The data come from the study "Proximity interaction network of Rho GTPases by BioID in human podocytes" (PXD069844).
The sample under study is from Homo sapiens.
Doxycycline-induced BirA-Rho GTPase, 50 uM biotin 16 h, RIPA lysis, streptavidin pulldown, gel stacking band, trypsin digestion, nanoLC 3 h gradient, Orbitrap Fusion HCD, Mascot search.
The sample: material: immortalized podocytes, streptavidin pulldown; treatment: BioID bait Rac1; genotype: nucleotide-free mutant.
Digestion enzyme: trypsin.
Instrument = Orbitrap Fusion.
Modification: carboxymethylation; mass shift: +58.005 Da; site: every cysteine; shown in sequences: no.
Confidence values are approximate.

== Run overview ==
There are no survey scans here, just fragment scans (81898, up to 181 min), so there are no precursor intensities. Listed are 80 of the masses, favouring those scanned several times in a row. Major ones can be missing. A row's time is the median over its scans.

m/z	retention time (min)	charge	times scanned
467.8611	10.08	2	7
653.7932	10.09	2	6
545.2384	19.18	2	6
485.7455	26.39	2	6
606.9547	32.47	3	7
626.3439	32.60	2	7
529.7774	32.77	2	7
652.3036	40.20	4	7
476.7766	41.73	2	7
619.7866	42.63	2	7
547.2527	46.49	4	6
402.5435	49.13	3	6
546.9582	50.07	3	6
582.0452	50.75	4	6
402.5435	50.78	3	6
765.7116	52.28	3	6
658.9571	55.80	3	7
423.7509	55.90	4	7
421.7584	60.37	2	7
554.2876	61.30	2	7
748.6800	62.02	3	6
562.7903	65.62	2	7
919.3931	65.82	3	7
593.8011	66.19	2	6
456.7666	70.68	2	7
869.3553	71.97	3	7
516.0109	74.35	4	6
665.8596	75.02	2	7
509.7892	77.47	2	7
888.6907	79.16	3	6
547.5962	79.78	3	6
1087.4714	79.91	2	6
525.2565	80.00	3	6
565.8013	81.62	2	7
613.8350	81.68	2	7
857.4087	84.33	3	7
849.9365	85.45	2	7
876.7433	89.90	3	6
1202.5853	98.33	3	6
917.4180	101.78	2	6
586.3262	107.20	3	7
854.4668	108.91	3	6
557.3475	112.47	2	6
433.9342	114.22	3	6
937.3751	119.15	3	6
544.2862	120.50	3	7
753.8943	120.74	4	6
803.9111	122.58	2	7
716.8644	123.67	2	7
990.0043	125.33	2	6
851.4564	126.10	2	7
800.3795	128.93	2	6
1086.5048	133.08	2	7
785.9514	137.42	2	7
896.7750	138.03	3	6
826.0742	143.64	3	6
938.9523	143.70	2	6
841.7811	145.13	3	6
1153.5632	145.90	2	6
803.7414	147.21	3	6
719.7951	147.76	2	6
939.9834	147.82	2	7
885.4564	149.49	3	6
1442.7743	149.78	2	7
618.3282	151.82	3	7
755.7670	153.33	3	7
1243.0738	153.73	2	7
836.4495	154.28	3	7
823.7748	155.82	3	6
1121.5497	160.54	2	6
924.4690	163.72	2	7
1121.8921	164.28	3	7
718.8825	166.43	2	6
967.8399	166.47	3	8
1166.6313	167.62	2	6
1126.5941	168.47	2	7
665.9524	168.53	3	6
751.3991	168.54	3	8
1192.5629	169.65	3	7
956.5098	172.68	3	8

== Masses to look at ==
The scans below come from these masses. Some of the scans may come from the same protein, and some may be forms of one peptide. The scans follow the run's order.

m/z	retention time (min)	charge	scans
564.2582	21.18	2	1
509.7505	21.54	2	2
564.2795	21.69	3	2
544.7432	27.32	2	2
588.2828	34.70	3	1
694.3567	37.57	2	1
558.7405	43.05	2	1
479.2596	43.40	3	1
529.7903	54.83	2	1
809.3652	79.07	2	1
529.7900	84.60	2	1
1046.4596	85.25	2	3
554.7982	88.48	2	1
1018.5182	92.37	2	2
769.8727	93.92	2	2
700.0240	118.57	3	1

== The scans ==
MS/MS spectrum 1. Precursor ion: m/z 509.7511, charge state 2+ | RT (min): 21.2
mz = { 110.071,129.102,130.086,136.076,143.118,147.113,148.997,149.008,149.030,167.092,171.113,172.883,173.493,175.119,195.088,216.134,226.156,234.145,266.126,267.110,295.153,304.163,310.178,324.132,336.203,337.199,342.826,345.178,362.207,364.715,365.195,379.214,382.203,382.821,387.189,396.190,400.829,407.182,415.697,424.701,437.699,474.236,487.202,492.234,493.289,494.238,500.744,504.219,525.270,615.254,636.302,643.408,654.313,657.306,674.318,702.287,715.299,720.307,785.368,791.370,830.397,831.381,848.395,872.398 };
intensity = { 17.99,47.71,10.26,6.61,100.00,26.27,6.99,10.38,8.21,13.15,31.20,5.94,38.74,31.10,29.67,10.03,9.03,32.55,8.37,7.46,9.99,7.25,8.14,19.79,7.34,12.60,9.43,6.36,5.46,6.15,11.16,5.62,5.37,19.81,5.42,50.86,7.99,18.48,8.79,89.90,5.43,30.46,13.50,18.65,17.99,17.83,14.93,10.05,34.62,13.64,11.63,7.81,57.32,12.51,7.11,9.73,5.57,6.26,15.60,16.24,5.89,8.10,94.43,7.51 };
Ion assignments:
y1+	147.113
y2+	234.145
y3+	362.207
y4+	525.270
y5+	654.313
y6+	791.370
y6++	396.190
y7+	848.395
y7++	424.701
y8++	474.236
b2+	171.113
b4+	365.195
b5+	494.238
b6+	657.306
b7+	785.368
b8+	872.398
y1-H2O+	129.102
y1-NH3+	130.086
y2-H2O+	216.134
y3-NH3+	345.178
y5-H2O+	636.302
y6-H2O++	387.189
y7-H2O++	415.697
a2+	143.118
a4+	337.199
prec-H2O++	500.744
internal GH-CO	167.092
internal GH	195.088
internal HE	267.110
internal GHE	324.132
imm(H)	110.071
imm(Y)	136.076
ID: AVGHEYQSK
ID confidence: 99%
Source protein: Src substrate cortactin (CTTN, Q14247)

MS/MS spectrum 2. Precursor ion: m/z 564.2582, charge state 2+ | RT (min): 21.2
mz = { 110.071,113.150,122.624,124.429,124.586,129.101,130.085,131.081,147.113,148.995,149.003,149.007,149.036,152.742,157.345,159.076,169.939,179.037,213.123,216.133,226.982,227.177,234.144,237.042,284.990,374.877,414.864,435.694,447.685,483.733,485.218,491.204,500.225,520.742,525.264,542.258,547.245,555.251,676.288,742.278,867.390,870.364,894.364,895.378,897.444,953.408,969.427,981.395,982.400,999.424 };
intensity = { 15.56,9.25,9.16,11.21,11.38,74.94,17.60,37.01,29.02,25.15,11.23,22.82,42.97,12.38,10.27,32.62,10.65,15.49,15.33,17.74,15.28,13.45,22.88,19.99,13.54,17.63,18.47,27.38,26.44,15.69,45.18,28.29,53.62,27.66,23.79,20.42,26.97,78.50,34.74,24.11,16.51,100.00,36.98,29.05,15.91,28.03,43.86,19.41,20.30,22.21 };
Compared with scan 1, the neutral mass is about 109.01 Da heavier. Recurring here: scan 1's y1+, y2+ and y4+. Moved by the same mass: that scan's b7+ to 894.364 (b8+ here), b8+ to 981.395 (b9+ here).
Ion assignments:
y1+	147.113
y2+	234.144
y4+	525.264
y5+	676.288
y7+	870.364
y7++	435.694
y8+	969.427
y8++	485.218
y9++	520.742
b2+	159.076
b8+	894.364
b8++	447.685
b9+	981.395
b9++	491.204
y1-H2O+	129.101
y1-NH3+	130.085
y2-H2O+	216.133
a2+	131.081
a9+	953.408
prec-H2O++	555.251
imm(H)	110.071
b9+ 13C	982.400
ID: SAVGHEYQSK plus a sodium ion in place of a proton (+21.982 Da), site not determined
ID confidence: 90%
Source protein: Src substrate cortactin (CTTN, Q14247)

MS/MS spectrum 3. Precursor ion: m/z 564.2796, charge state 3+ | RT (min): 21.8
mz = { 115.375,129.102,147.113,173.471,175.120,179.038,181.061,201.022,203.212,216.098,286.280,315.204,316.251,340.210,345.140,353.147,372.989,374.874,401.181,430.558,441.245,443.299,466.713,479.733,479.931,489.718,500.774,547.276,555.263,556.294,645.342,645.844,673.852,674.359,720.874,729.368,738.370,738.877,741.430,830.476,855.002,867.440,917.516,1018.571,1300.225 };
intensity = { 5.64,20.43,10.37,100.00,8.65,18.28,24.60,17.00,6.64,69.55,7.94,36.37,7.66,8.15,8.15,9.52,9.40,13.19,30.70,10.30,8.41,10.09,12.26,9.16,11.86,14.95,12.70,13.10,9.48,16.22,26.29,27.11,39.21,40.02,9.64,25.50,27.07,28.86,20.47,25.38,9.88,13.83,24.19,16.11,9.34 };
Ion assignments:
y1+	147.113
y3+	315.204
y4+	443.299
y8+	830.476
y9+	917.516
y10+	1018.571
y13++	645.342
y14++	673.852
y15++	738.370
b2+	216.098
b3+	345.140
y1-H2O+	129.102
y10-H2O++	500.774
y15-H2O++	729.368
y13++ 13C	645.844
y14++ 13C	674.359
y15++ 13C	738.877
ID: SQEGPSSTSGTTQKPAK
ID confidence: 99%
Source protein: Rho GTPase-activating protein 31 (ARHGAP31, Q2M1Z3)

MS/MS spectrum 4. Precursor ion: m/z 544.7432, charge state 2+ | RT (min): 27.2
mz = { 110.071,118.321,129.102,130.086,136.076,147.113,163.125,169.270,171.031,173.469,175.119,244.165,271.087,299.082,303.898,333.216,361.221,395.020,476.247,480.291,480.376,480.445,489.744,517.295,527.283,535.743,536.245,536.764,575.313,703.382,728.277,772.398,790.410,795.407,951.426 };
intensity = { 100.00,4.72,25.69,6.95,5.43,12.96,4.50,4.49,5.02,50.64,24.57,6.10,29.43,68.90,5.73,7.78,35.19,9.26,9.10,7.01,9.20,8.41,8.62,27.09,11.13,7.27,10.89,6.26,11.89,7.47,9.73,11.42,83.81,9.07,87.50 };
Ion assignments:
y1+	175.119
y3+	361.221
y4+	476.247
y5+	575.313
y6+	703.382
y7+	790.410
y8+	951.426
b2+	299.082
b6+	728.277
y7-H2O+	772.398
a2+	271.087
prec-H2O++	535.743
imm(H)	110.071
ID: HCSQVDSVR
ID confidence: 99%
Source protein: Src substrate cortactin (CTTN, Q14247)

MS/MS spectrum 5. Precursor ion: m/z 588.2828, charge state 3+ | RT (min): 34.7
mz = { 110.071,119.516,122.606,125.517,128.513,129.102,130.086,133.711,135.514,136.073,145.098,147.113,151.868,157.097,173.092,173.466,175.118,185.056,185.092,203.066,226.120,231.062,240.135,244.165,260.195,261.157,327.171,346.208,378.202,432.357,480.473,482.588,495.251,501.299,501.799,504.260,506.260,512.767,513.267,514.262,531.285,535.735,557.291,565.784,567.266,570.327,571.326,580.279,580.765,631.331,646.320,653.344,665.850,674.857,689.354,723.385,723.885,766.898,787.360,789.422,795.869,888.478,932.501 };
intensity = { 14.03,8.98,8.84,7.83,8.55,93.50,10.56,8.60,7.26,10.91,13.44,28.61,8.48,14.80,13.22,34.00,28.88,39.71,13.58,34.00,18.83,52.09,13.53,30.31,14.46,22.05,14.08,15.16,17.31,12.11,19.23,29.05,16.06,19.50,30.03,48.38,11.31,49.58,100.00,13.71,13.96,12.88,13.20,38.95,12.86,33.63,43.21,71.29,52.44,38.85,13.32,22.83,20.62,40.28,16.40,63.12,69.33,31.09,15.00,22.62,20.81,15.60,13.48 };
Ion assignments:
y1+	147.113
y2+	244.165
y4+	501.299
y8+	932.501
y9++	531.285
y11++	631.331
y12++	674.857
y13++	723.385
y13+++	482.588
y14++	766.898
b2+	231.062
y1-H2O+	129.102
y1-NH3+	130.086
y12-H2O++	665.850
a2+	203.066
y13++ 13C	723.885
ID: DDSPSSLESSKEEKPK
ID confidence: 99%
Source protein: Rho GTPase-activating protein 31 (ARHGAP31, Q2M1Z3)

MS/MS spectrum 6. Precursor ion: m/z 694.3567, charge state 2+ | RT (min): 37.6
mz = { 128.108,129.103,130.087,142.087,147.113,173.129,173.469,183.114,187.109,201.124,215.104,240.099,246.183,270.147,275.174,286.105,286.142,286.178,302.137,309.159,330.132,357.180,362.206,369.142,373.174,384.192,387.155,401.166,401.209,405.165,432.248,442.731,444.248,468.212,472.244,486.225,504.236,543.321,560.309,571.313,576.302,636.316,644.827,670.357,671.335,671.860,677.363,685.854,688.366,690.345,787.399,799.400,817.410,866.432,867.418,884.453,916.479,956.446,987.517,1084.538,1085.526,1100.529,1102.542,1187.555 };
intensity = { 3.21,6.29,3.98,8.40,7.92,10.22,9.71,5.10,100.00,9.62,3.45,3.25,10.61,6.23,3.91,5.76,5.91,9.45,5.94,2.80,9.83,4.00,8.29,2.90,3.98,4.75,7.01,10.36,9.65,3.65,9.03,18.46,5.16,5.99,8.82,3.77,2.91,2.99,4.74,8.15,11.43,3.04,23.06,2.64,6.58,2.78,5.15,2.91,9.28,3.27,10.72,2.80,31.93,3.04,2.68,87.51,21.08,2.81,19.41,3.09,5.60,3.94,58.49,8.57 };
Ion assignments:
y7+	916.479
y8+	987.517
b4+	401.209
b5+	472.244
a5+	444.248
prec-NH3++	685.854
ID: SELAAEEEIQLR
ID confidence: 25%
Source protein: Zinc finger and BTB domain-containing protein 24 (ZBTB24, O43167), if the peptide is right
Probably mixed in: VTSSEPPNPASSSK, charge 2, m/z 694.34; its peaks: y1+ 147.113, b2+ 201.124, b5+ 504.236, y6+ 576.302, y7+ 690.345, y8+ 787.399, y9+ 884.453, y11+ 1100.529, y12+ 1187.555

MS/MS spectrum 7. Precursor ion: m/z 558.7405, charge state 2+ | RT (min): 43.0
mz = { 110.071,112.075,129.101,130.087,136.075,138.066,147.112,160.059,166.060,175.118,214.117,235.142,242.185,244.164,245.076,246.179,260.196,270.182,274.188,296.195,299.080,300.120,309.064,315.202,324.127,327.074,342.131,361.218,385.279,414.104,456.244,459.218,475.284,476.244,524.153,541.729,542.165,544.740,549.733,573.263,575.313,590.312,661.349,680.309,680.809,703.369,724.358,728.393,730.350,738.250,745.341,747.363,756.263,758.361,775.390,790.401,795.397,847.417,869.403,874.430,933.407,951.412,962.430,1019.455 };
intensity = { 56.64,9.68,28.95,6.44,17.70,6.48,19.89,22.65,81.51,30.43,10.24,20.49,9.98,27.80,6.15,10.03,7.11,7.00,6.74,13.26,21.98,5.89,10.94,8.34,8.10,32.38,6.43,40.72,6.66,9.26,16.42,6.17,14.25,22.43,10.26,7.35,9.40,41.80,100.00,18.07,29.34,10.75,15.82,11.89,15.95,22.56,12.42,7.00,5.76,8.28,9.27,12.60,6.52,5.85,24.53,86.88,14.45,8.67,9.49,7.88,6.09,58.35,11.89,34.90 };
Relative to scan 4, the neutral mass is about 27.99 Da heavier. Recurring here: scan 4's y1+, y3+, y4+, y5+, y6+, y7+ and y8+. Moved by the same mass: that scan's b2+ to 327.074, b6+ to 756.263.
Ion assignments:
y1+	175.118
y2+	274.188
y3+	361.218
y4+	476.244
y5+	575.313
y6+	703.369
y7+	790.401
y8+	951.412
b1+	166.060
b2+	327.074
b3+	414.104
b4+	542.165
b6+	756.263
y4-NH3+	459.218
y8-H2O+	933.407
b2-H2O+	309.064
b4-H2O+	524.153
b6-H2O+	738.250
a1+	138.066
a2+	299.080
prec-H2O++	549.733
imm(H)	110.071
ID: [Formyl]-HCSQVDSVR
ID confidence: 90%
Source protein: Src substrate cortactin (CTTN, Q14247)

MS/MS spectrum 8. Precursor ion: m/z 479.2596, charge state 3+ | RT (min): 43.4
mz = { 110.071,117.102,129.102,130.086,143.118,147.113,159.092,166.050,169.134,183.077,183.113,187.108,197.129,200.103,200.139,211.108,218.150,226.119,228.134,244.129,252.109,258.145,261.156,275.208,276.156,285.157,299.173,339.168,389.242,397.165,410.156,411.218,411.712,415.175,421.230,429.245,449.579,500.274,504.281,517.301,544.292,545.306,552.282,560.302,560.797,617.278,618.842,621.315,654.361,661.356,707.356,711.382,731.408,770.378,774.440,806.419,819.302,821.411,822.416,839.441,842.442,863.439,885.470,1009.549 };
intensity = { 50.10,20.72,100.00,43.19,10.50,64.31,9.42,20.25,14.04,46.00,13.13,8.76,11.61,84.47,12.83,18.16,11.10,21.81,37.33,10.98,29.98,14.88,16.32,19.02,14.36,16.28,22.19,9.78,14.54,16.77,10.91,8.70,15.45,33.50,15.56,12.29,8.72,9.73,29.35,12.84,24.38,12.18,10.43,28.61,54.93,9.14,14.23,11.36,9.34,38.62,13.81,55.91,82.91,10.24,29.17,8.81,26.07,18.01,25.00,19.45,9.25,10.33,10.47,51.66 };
Ion assignments:
y1+	147.113
y2+	276.156
y3+	389.242
y4+	517.301
y5+	654.361
y6+	711.382
y7+	839.441
y9+	1009.549
y11++	618.842
b2+	200.103
b3+	299.173
y1-H2O+	129.102
y1-NH3+	130.086
y2-H2O+	258.145
y4-NH3+	500.274
y7-NH3+	822.416
y7-H2O++	411.218
y7-NH3++	411.712
y10-H2O++	560.302
y10-NH3++	560.797
b2-NH3+	183.077
internal QV-CO	200.139
internal QV	228.134
internal VQG	285.157
imm(H)	110.071
ID: AQVQGLQGHQLEK
ID confidence: 99%
Source protein: Rho GTPase-activating protein 31 (ARHGAP31, Q2M1Z3)

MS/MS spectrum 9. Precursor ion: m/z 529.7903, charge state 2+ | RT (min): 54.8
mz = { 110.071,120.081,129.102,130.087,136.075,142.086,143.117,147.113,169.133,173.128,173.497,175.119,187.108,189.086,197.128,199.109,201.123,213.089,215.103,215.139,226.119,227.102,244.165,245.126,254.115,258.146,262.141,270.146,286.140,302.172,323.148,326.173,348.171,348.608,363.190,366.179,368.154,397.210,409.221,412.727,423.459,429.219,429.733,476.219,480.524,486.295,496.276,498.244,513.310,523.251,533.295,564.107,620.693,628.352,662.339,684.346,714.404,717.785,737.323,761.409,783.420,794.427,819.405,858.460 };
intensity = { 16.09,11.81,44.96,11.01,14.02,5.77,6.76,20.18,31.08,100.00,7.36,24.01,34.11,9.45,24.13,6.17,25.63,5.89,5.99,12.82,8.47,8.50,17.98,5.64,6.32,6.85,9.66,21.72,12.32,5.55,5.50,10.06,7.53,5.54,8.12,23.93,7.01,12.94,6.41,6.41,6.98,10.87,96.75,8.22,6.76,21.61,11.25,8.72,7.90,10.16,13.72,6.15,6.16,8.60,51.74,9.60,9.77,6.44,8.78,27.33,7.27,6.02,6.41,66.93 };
Ion assignments:
y1+	147.113
y2+	262.141
y3+	363.190
y5+	533.295
y6+	662.339
y7+	761.409
y8+	858.460
y8++	429.733
b2+	201.123
y1-H2O+	129.102
y1-NH3+	130.087
y5-H2O++	258.146
a2+	173.128
internal VP-CO	169.133
internal VP	197.128
internal PVE	326.173
internal PVEA	397.210
internal PVEAV	496.276
ID: TVPVEAVTS[Formyl]K
ID confidence: 85%
Source protein: Src substrate cortactin (CTTN, Q14247)

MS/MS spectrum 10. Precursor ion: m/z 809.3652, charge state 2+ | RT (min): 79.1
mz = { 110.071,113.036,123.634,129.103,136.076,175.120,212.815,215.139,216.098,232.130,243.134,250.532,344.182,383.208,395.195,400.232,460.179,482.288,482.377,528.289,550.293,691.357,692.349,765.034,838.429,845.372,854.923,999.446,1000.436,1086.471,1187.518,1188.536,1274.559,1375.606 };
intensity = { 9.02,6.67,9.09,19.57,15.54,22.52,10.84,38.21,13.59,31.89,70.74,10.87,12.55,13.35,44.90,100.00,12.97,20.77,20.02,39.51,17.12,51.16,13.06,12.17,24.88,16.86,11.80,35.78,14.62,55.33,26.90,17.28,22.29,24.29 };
Ion assignments:
y1+	175.120
y3+	400.232
y4+	528.289
y5+	691.357
y6+	838.429
y7+	999.446
y8+	1086.471
y9+	1187.518
y10+	1274.559
y11+	1375.606
b2+	243.134
b3+	344.182
y3-NH3+	383.208
a2+	215.139
imm(Y)	136.076
ID: LETSTSCFYQPQR
ID confidence: 99%
Source protein: Rho GTPase-activating protein 31 (ARHGAP31, Q2M1Z3)

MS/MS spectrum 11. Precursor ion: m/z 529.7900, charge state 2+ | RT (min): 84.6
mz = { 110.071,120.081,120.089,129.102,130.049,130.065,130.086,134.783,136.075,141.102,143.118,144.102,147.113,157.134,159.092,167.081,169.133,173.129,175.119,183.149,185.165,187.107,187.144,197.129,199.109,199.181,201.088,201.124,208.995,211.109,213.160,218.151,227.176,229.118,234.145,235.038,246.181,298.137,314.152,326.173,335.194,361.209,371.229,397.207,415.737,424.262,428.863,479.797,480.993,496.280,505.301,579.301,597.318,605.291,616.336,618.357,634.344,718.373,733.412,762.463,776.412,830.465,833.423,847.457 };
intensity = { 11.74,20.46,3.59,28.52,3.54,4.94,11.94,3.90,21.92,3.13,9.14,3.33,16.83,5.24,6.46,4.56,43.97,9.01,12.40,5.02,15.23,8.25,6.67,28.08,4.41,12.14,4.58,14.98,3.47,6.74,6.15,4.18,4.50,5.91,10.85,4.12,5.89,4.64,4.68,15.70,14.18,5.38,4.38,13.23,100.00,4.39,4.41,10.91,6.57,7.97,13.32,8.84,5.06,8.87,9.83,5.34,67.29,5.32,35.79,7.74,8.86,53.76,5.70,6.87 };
Ion assignments:
y1+	147.113
y2+	234.145
y3+	335.194
y5+	505.301
y6+	634.344
y7+	733.412
y8+	830.465
y8++	415.737
b1+	130.049
b2+	229.118
b3+	326.173
y1-H2O+	129.102
y1-NH3+	130.086
y6-H2O+	616.336
b2-H2O+	211.109
a2+	201.124
internal VP-CO	169.133
internal VP	197.129
internal EA	201.088
internal PVEA	397.207
internal PVEAV	496.280
ID: [Formyl]-TVPVEAVTSK
ID confidence: 80%
Could also be: T[Formyl]VPVEAVTSK 5%
Source protein: Src substrate cortactin (CTTN, Q14247)

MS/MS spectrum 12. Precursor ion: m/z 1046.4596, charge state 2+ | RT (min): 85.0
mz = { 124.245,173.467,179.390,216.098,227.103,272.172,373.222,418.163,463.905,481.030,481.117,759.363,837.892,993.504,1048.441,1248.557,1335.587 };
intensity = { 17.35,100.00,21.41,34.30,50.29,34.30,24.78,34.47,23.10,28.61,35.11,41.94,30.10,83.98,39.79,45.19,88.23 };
Ion assignments:
y2+	272.172
y3+	373.222
y7+	759.363
y9+	1048.441
y11+	1248.557
y12+	1335.587
y15++	837.892
b2+	216.098
b4+	418.163
internal PE	227.103
ID: SQDSPEISSLCQGEEATPR
ID confidence: 90%
Source protein: Rho GTPase-activating protein 31 (ARHGAP31, Q2M1Z3)

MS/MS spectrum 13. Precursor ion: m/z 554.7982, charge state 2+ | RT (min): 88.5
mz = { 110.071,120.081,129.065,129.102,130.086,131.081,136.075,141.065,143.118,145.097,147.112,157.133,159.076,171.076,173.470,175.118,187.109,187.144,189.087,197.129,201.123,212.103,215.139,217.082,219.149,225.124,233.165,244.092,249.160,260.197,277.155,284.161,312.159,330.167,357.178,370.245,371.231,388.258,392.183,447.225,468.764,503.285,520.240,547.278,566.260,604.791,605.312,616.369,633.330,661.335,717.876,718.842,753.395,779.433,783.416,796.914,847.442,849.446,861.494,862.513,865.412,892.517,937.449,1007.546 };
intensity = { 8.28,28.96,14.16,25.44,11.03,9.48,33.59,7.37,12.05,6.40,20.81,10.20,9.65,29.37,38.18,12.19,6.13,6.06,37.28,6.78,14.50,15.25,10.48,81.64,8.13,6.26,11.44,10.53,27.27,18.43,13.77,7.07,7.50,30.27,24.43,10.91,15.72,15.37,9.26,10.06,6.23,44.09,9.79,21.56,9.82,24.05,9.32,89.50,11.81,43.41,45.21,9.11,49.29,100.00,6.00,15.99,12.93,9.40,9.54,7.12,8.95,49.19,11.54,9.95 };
Ion assignments:
y1+	147.112
y2+	260.197
y3+	388.258
y4+	503.285
y5+	616.369
y6+	779.433
y7+	892.517
y8+	1007.546
b2+	217.082
b3+	330.167
y1-H2O+	129.102
y1-NH3+	130.086
y3-H2O+	370.245
y3-NH3+	371.231
b3-H2O+	312.159
a2+	189.087
internal DQ	244.092
internal LY-CO	249.160
internal LY	277.155
internal IDQ	357.178
internal DLY	392.183
internal YIDQ	520.240
imm(Y)	136.075
ID: TDLYIDQLK
ID confidence: 99%
Source protein: Rho GTPase-activating protein 31 (ARHGAP31, Q2M1Z3)

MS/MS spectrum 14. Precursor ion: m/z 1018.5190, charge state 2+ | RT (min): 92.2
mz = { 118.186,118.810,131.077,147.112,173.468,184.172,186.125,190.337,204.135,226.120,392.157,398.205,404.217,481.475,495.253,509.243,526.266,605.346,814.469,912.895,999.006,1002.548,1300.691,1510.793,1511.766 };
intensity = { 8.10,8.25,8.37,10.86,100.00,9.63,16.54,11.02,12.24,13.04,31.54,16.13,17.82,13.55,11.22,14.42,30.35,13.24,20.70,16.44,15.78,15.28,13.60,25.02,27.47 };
Ion assignments:
y1+	147.112
y2+	204.135
y4+	404.217
y8+	814.469
y10+	1002.548
y15+	1510.793
b5+	398.205
b6+	526.266
y2-H2O+	186.125
b6-NH3+	509.243
ID: GPSGVQPNPAETSPISLAEGK
ID confidence: 90%
Source protein: Rho GTPase-activating protein 31 (ARHGAP31, Q2M1Z3)

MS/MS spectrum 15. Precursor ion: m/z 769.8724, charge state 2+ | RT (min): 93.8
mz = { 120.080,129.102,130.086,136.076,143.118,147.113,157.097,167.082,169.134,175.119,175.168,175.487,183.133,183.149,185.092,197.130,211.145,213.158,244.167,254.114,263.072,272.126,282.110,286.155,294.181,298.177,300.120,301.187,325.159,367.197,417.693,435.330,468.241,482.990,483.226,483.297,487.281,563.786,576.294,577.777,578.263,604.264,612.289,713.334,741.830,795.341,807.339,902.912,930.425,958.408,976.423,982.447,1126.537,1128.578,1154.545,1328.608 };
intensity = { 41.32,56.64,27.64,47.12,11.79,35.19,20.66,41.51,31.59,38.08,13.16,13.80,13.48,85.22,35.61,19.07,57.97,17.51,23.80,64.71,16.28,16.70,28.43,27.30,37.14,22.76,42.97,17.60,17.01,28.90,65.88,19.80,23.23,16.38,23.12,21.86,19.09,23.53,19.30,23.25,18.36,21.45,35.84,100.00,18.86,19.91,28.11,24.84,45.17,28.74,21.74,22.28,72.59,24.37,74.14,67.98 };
Ion assignments:
y1+	147.113
y2+	294.181
y7+	795.341
y8+	958.408
y10+	1154.545
y10++	577.777
y12+	1328.608
y13++	713.334
b2+	211.145
b3+	298.177
y1-H2O+	129.102
y1-NH3+	130.086
y11-H2O++	612.289
b4-H2O+	367.197
a2+	183.149
internal PS-CO	157.097
internal PS-H2O	167.082
internal PV-CO	169.134
internal PS	185.092
internal PV	197.130
internal PSS-H2O	254.114
internal PSS	272.126
internal PVYED	604.264
imm(F)	120.080
imm(Y)	136.076
ID: LPSSPVYEDAAS[Formyl]FK
ID confidence: 70%
Could also be: LPSS[Formyl]PVYEDAASFK 5%
Source protein: Src substrate cortactin (CTTN, Q14247), if the peptide is right

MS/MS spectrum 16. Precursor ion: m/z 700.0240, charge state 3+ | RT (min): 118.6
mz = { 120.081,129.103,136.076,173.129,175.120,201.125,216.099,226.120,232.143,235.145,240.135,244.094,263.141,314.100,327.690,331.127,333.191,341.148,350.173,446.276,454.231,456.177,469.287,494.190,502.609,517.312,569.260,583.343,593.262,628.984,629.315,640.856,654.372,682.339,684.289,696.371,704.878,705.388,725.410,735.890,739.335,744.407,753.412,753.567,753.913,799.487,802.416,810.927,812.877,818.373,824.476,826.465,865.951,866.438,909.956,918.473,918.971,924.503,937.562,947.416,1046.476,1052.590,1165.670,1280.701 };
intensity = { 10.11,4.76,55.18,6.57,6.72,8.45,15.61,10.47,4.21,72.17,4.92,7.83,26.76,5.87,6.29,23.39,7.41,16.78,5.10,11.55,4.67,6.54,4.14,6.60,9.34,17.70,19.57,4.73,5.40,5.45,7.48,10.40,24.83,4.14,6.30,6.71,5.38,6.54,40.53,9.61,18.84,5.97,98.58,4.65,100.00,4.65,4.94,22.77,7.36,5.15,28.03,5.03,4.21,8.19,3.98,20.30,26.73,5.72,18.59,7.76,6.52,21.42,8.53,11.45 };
Ion assignments:
y1+	175.120
y2+	232.143
y3+	333.191
y4+	446.276
y5+	517.312
y6+	654.372
y6++	327.690
y7+	725.410
y8+	824.476
y9+	937.562
y9++	469.287
y10+	1052.590
y11+	1165.670
y11++	583.343
y12+	1280.701
y12++	640.856
y13++	704.878
y14++	753.412
y15++	810.927
y17++	918.473
b2+	263.141
b3+	350.173
b5+	593.262
b7+	818.373
b9+	1046.476
y13-NH3++	696.371
y14-H2O++	744.407
y15-NH3++	802.416
y16-H2O++	865.951
y16-NH3++	866.438
y17-NH3++	909.956
a2+	235.145
internal SQ	216.099
internal PQ	226.120
internal QD	244.094
internal SQD	331.127
internal QDP	341.148
internal PQDL	454.231
internal DPQD	456.177
internal YSQD	494.190
internal PQDLD	569.260
imm(Y)	136.076
y14++ 13C	753.913
y17++ 13C	918.971
ID: VYSQDPQDLDIVAHALTGR
ID confidence: 99%
Source protein: Rho GTPase-activating protein 31 (ARHGAP31, Q2M1Z3)

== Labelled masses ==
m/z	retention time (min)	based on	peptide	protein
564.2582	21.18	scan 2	SAVGHEYQSK with a sodium ion in place of a proton (+21.982 Da); the site is not settled	CTTN
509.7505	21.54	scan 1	AVGHEYQSK	CTTN
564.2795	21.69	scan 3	SQEGPSSTSGTTQKPAK	ARHGAP31
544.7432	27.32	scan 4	HCSQVDSVR	CTTN
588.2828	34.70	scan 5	DDSPSSLESSKEEKPK	ARHGAP31
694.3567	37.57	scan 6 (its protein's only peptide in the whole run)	SELAAEEEIQLR (only a guess)	ZBTB24, if the peptide is right (rests on one peptide)
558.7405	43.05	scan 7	[Formyl]-HCSQVDSVR	CTTN
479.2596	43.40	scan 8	AQVQGLQGHQLEK	ARHGAP31
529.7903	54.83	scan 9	TVPVEAVTS[Formyl]K	CTTN
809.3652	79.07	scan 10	LETSTSCFYQPQR	ARHGAP31
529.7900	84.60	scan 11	[Formyl]-TVPVEAVTSK (site uncertain)	CTTN
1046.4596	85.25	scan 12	SQDSPEISSLCQGEEATPR	ARHGAP31
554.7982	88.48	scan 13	TDLYIDQLK	ARHGAP31
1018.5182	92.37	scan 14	GPSGVQPNPAETSPISLAEGK	ARHGAP31
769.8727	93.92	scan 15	LPSSPVYEDAAS[Formyl]FK (uncertain)	CTTN, if the peptide is right
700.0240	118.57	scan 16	VYSQDPQDLDIVAHALTGR	ARHGAP31

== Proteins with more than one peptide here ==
- Scans 1, 2, 4, 7, 9 and 11: 4 peptides of Src substrate cortactin (CTTN, Q14247). These scans cover residues 98-107, 111-119 and 337-346 of its 550 residues. Scan 15 may belong here too.
- Scans 3, 5, 8, 10, 12, 13, 14 and 16: 8 peptides of Rho GTPase-activating protein 31 (ARHGAP31, Q2M1Z3). These scans cover residues 815-842, 929-941, 1024-1044, 1157-1175, 1232-1264 and 1418-1430 of its 1444 residues.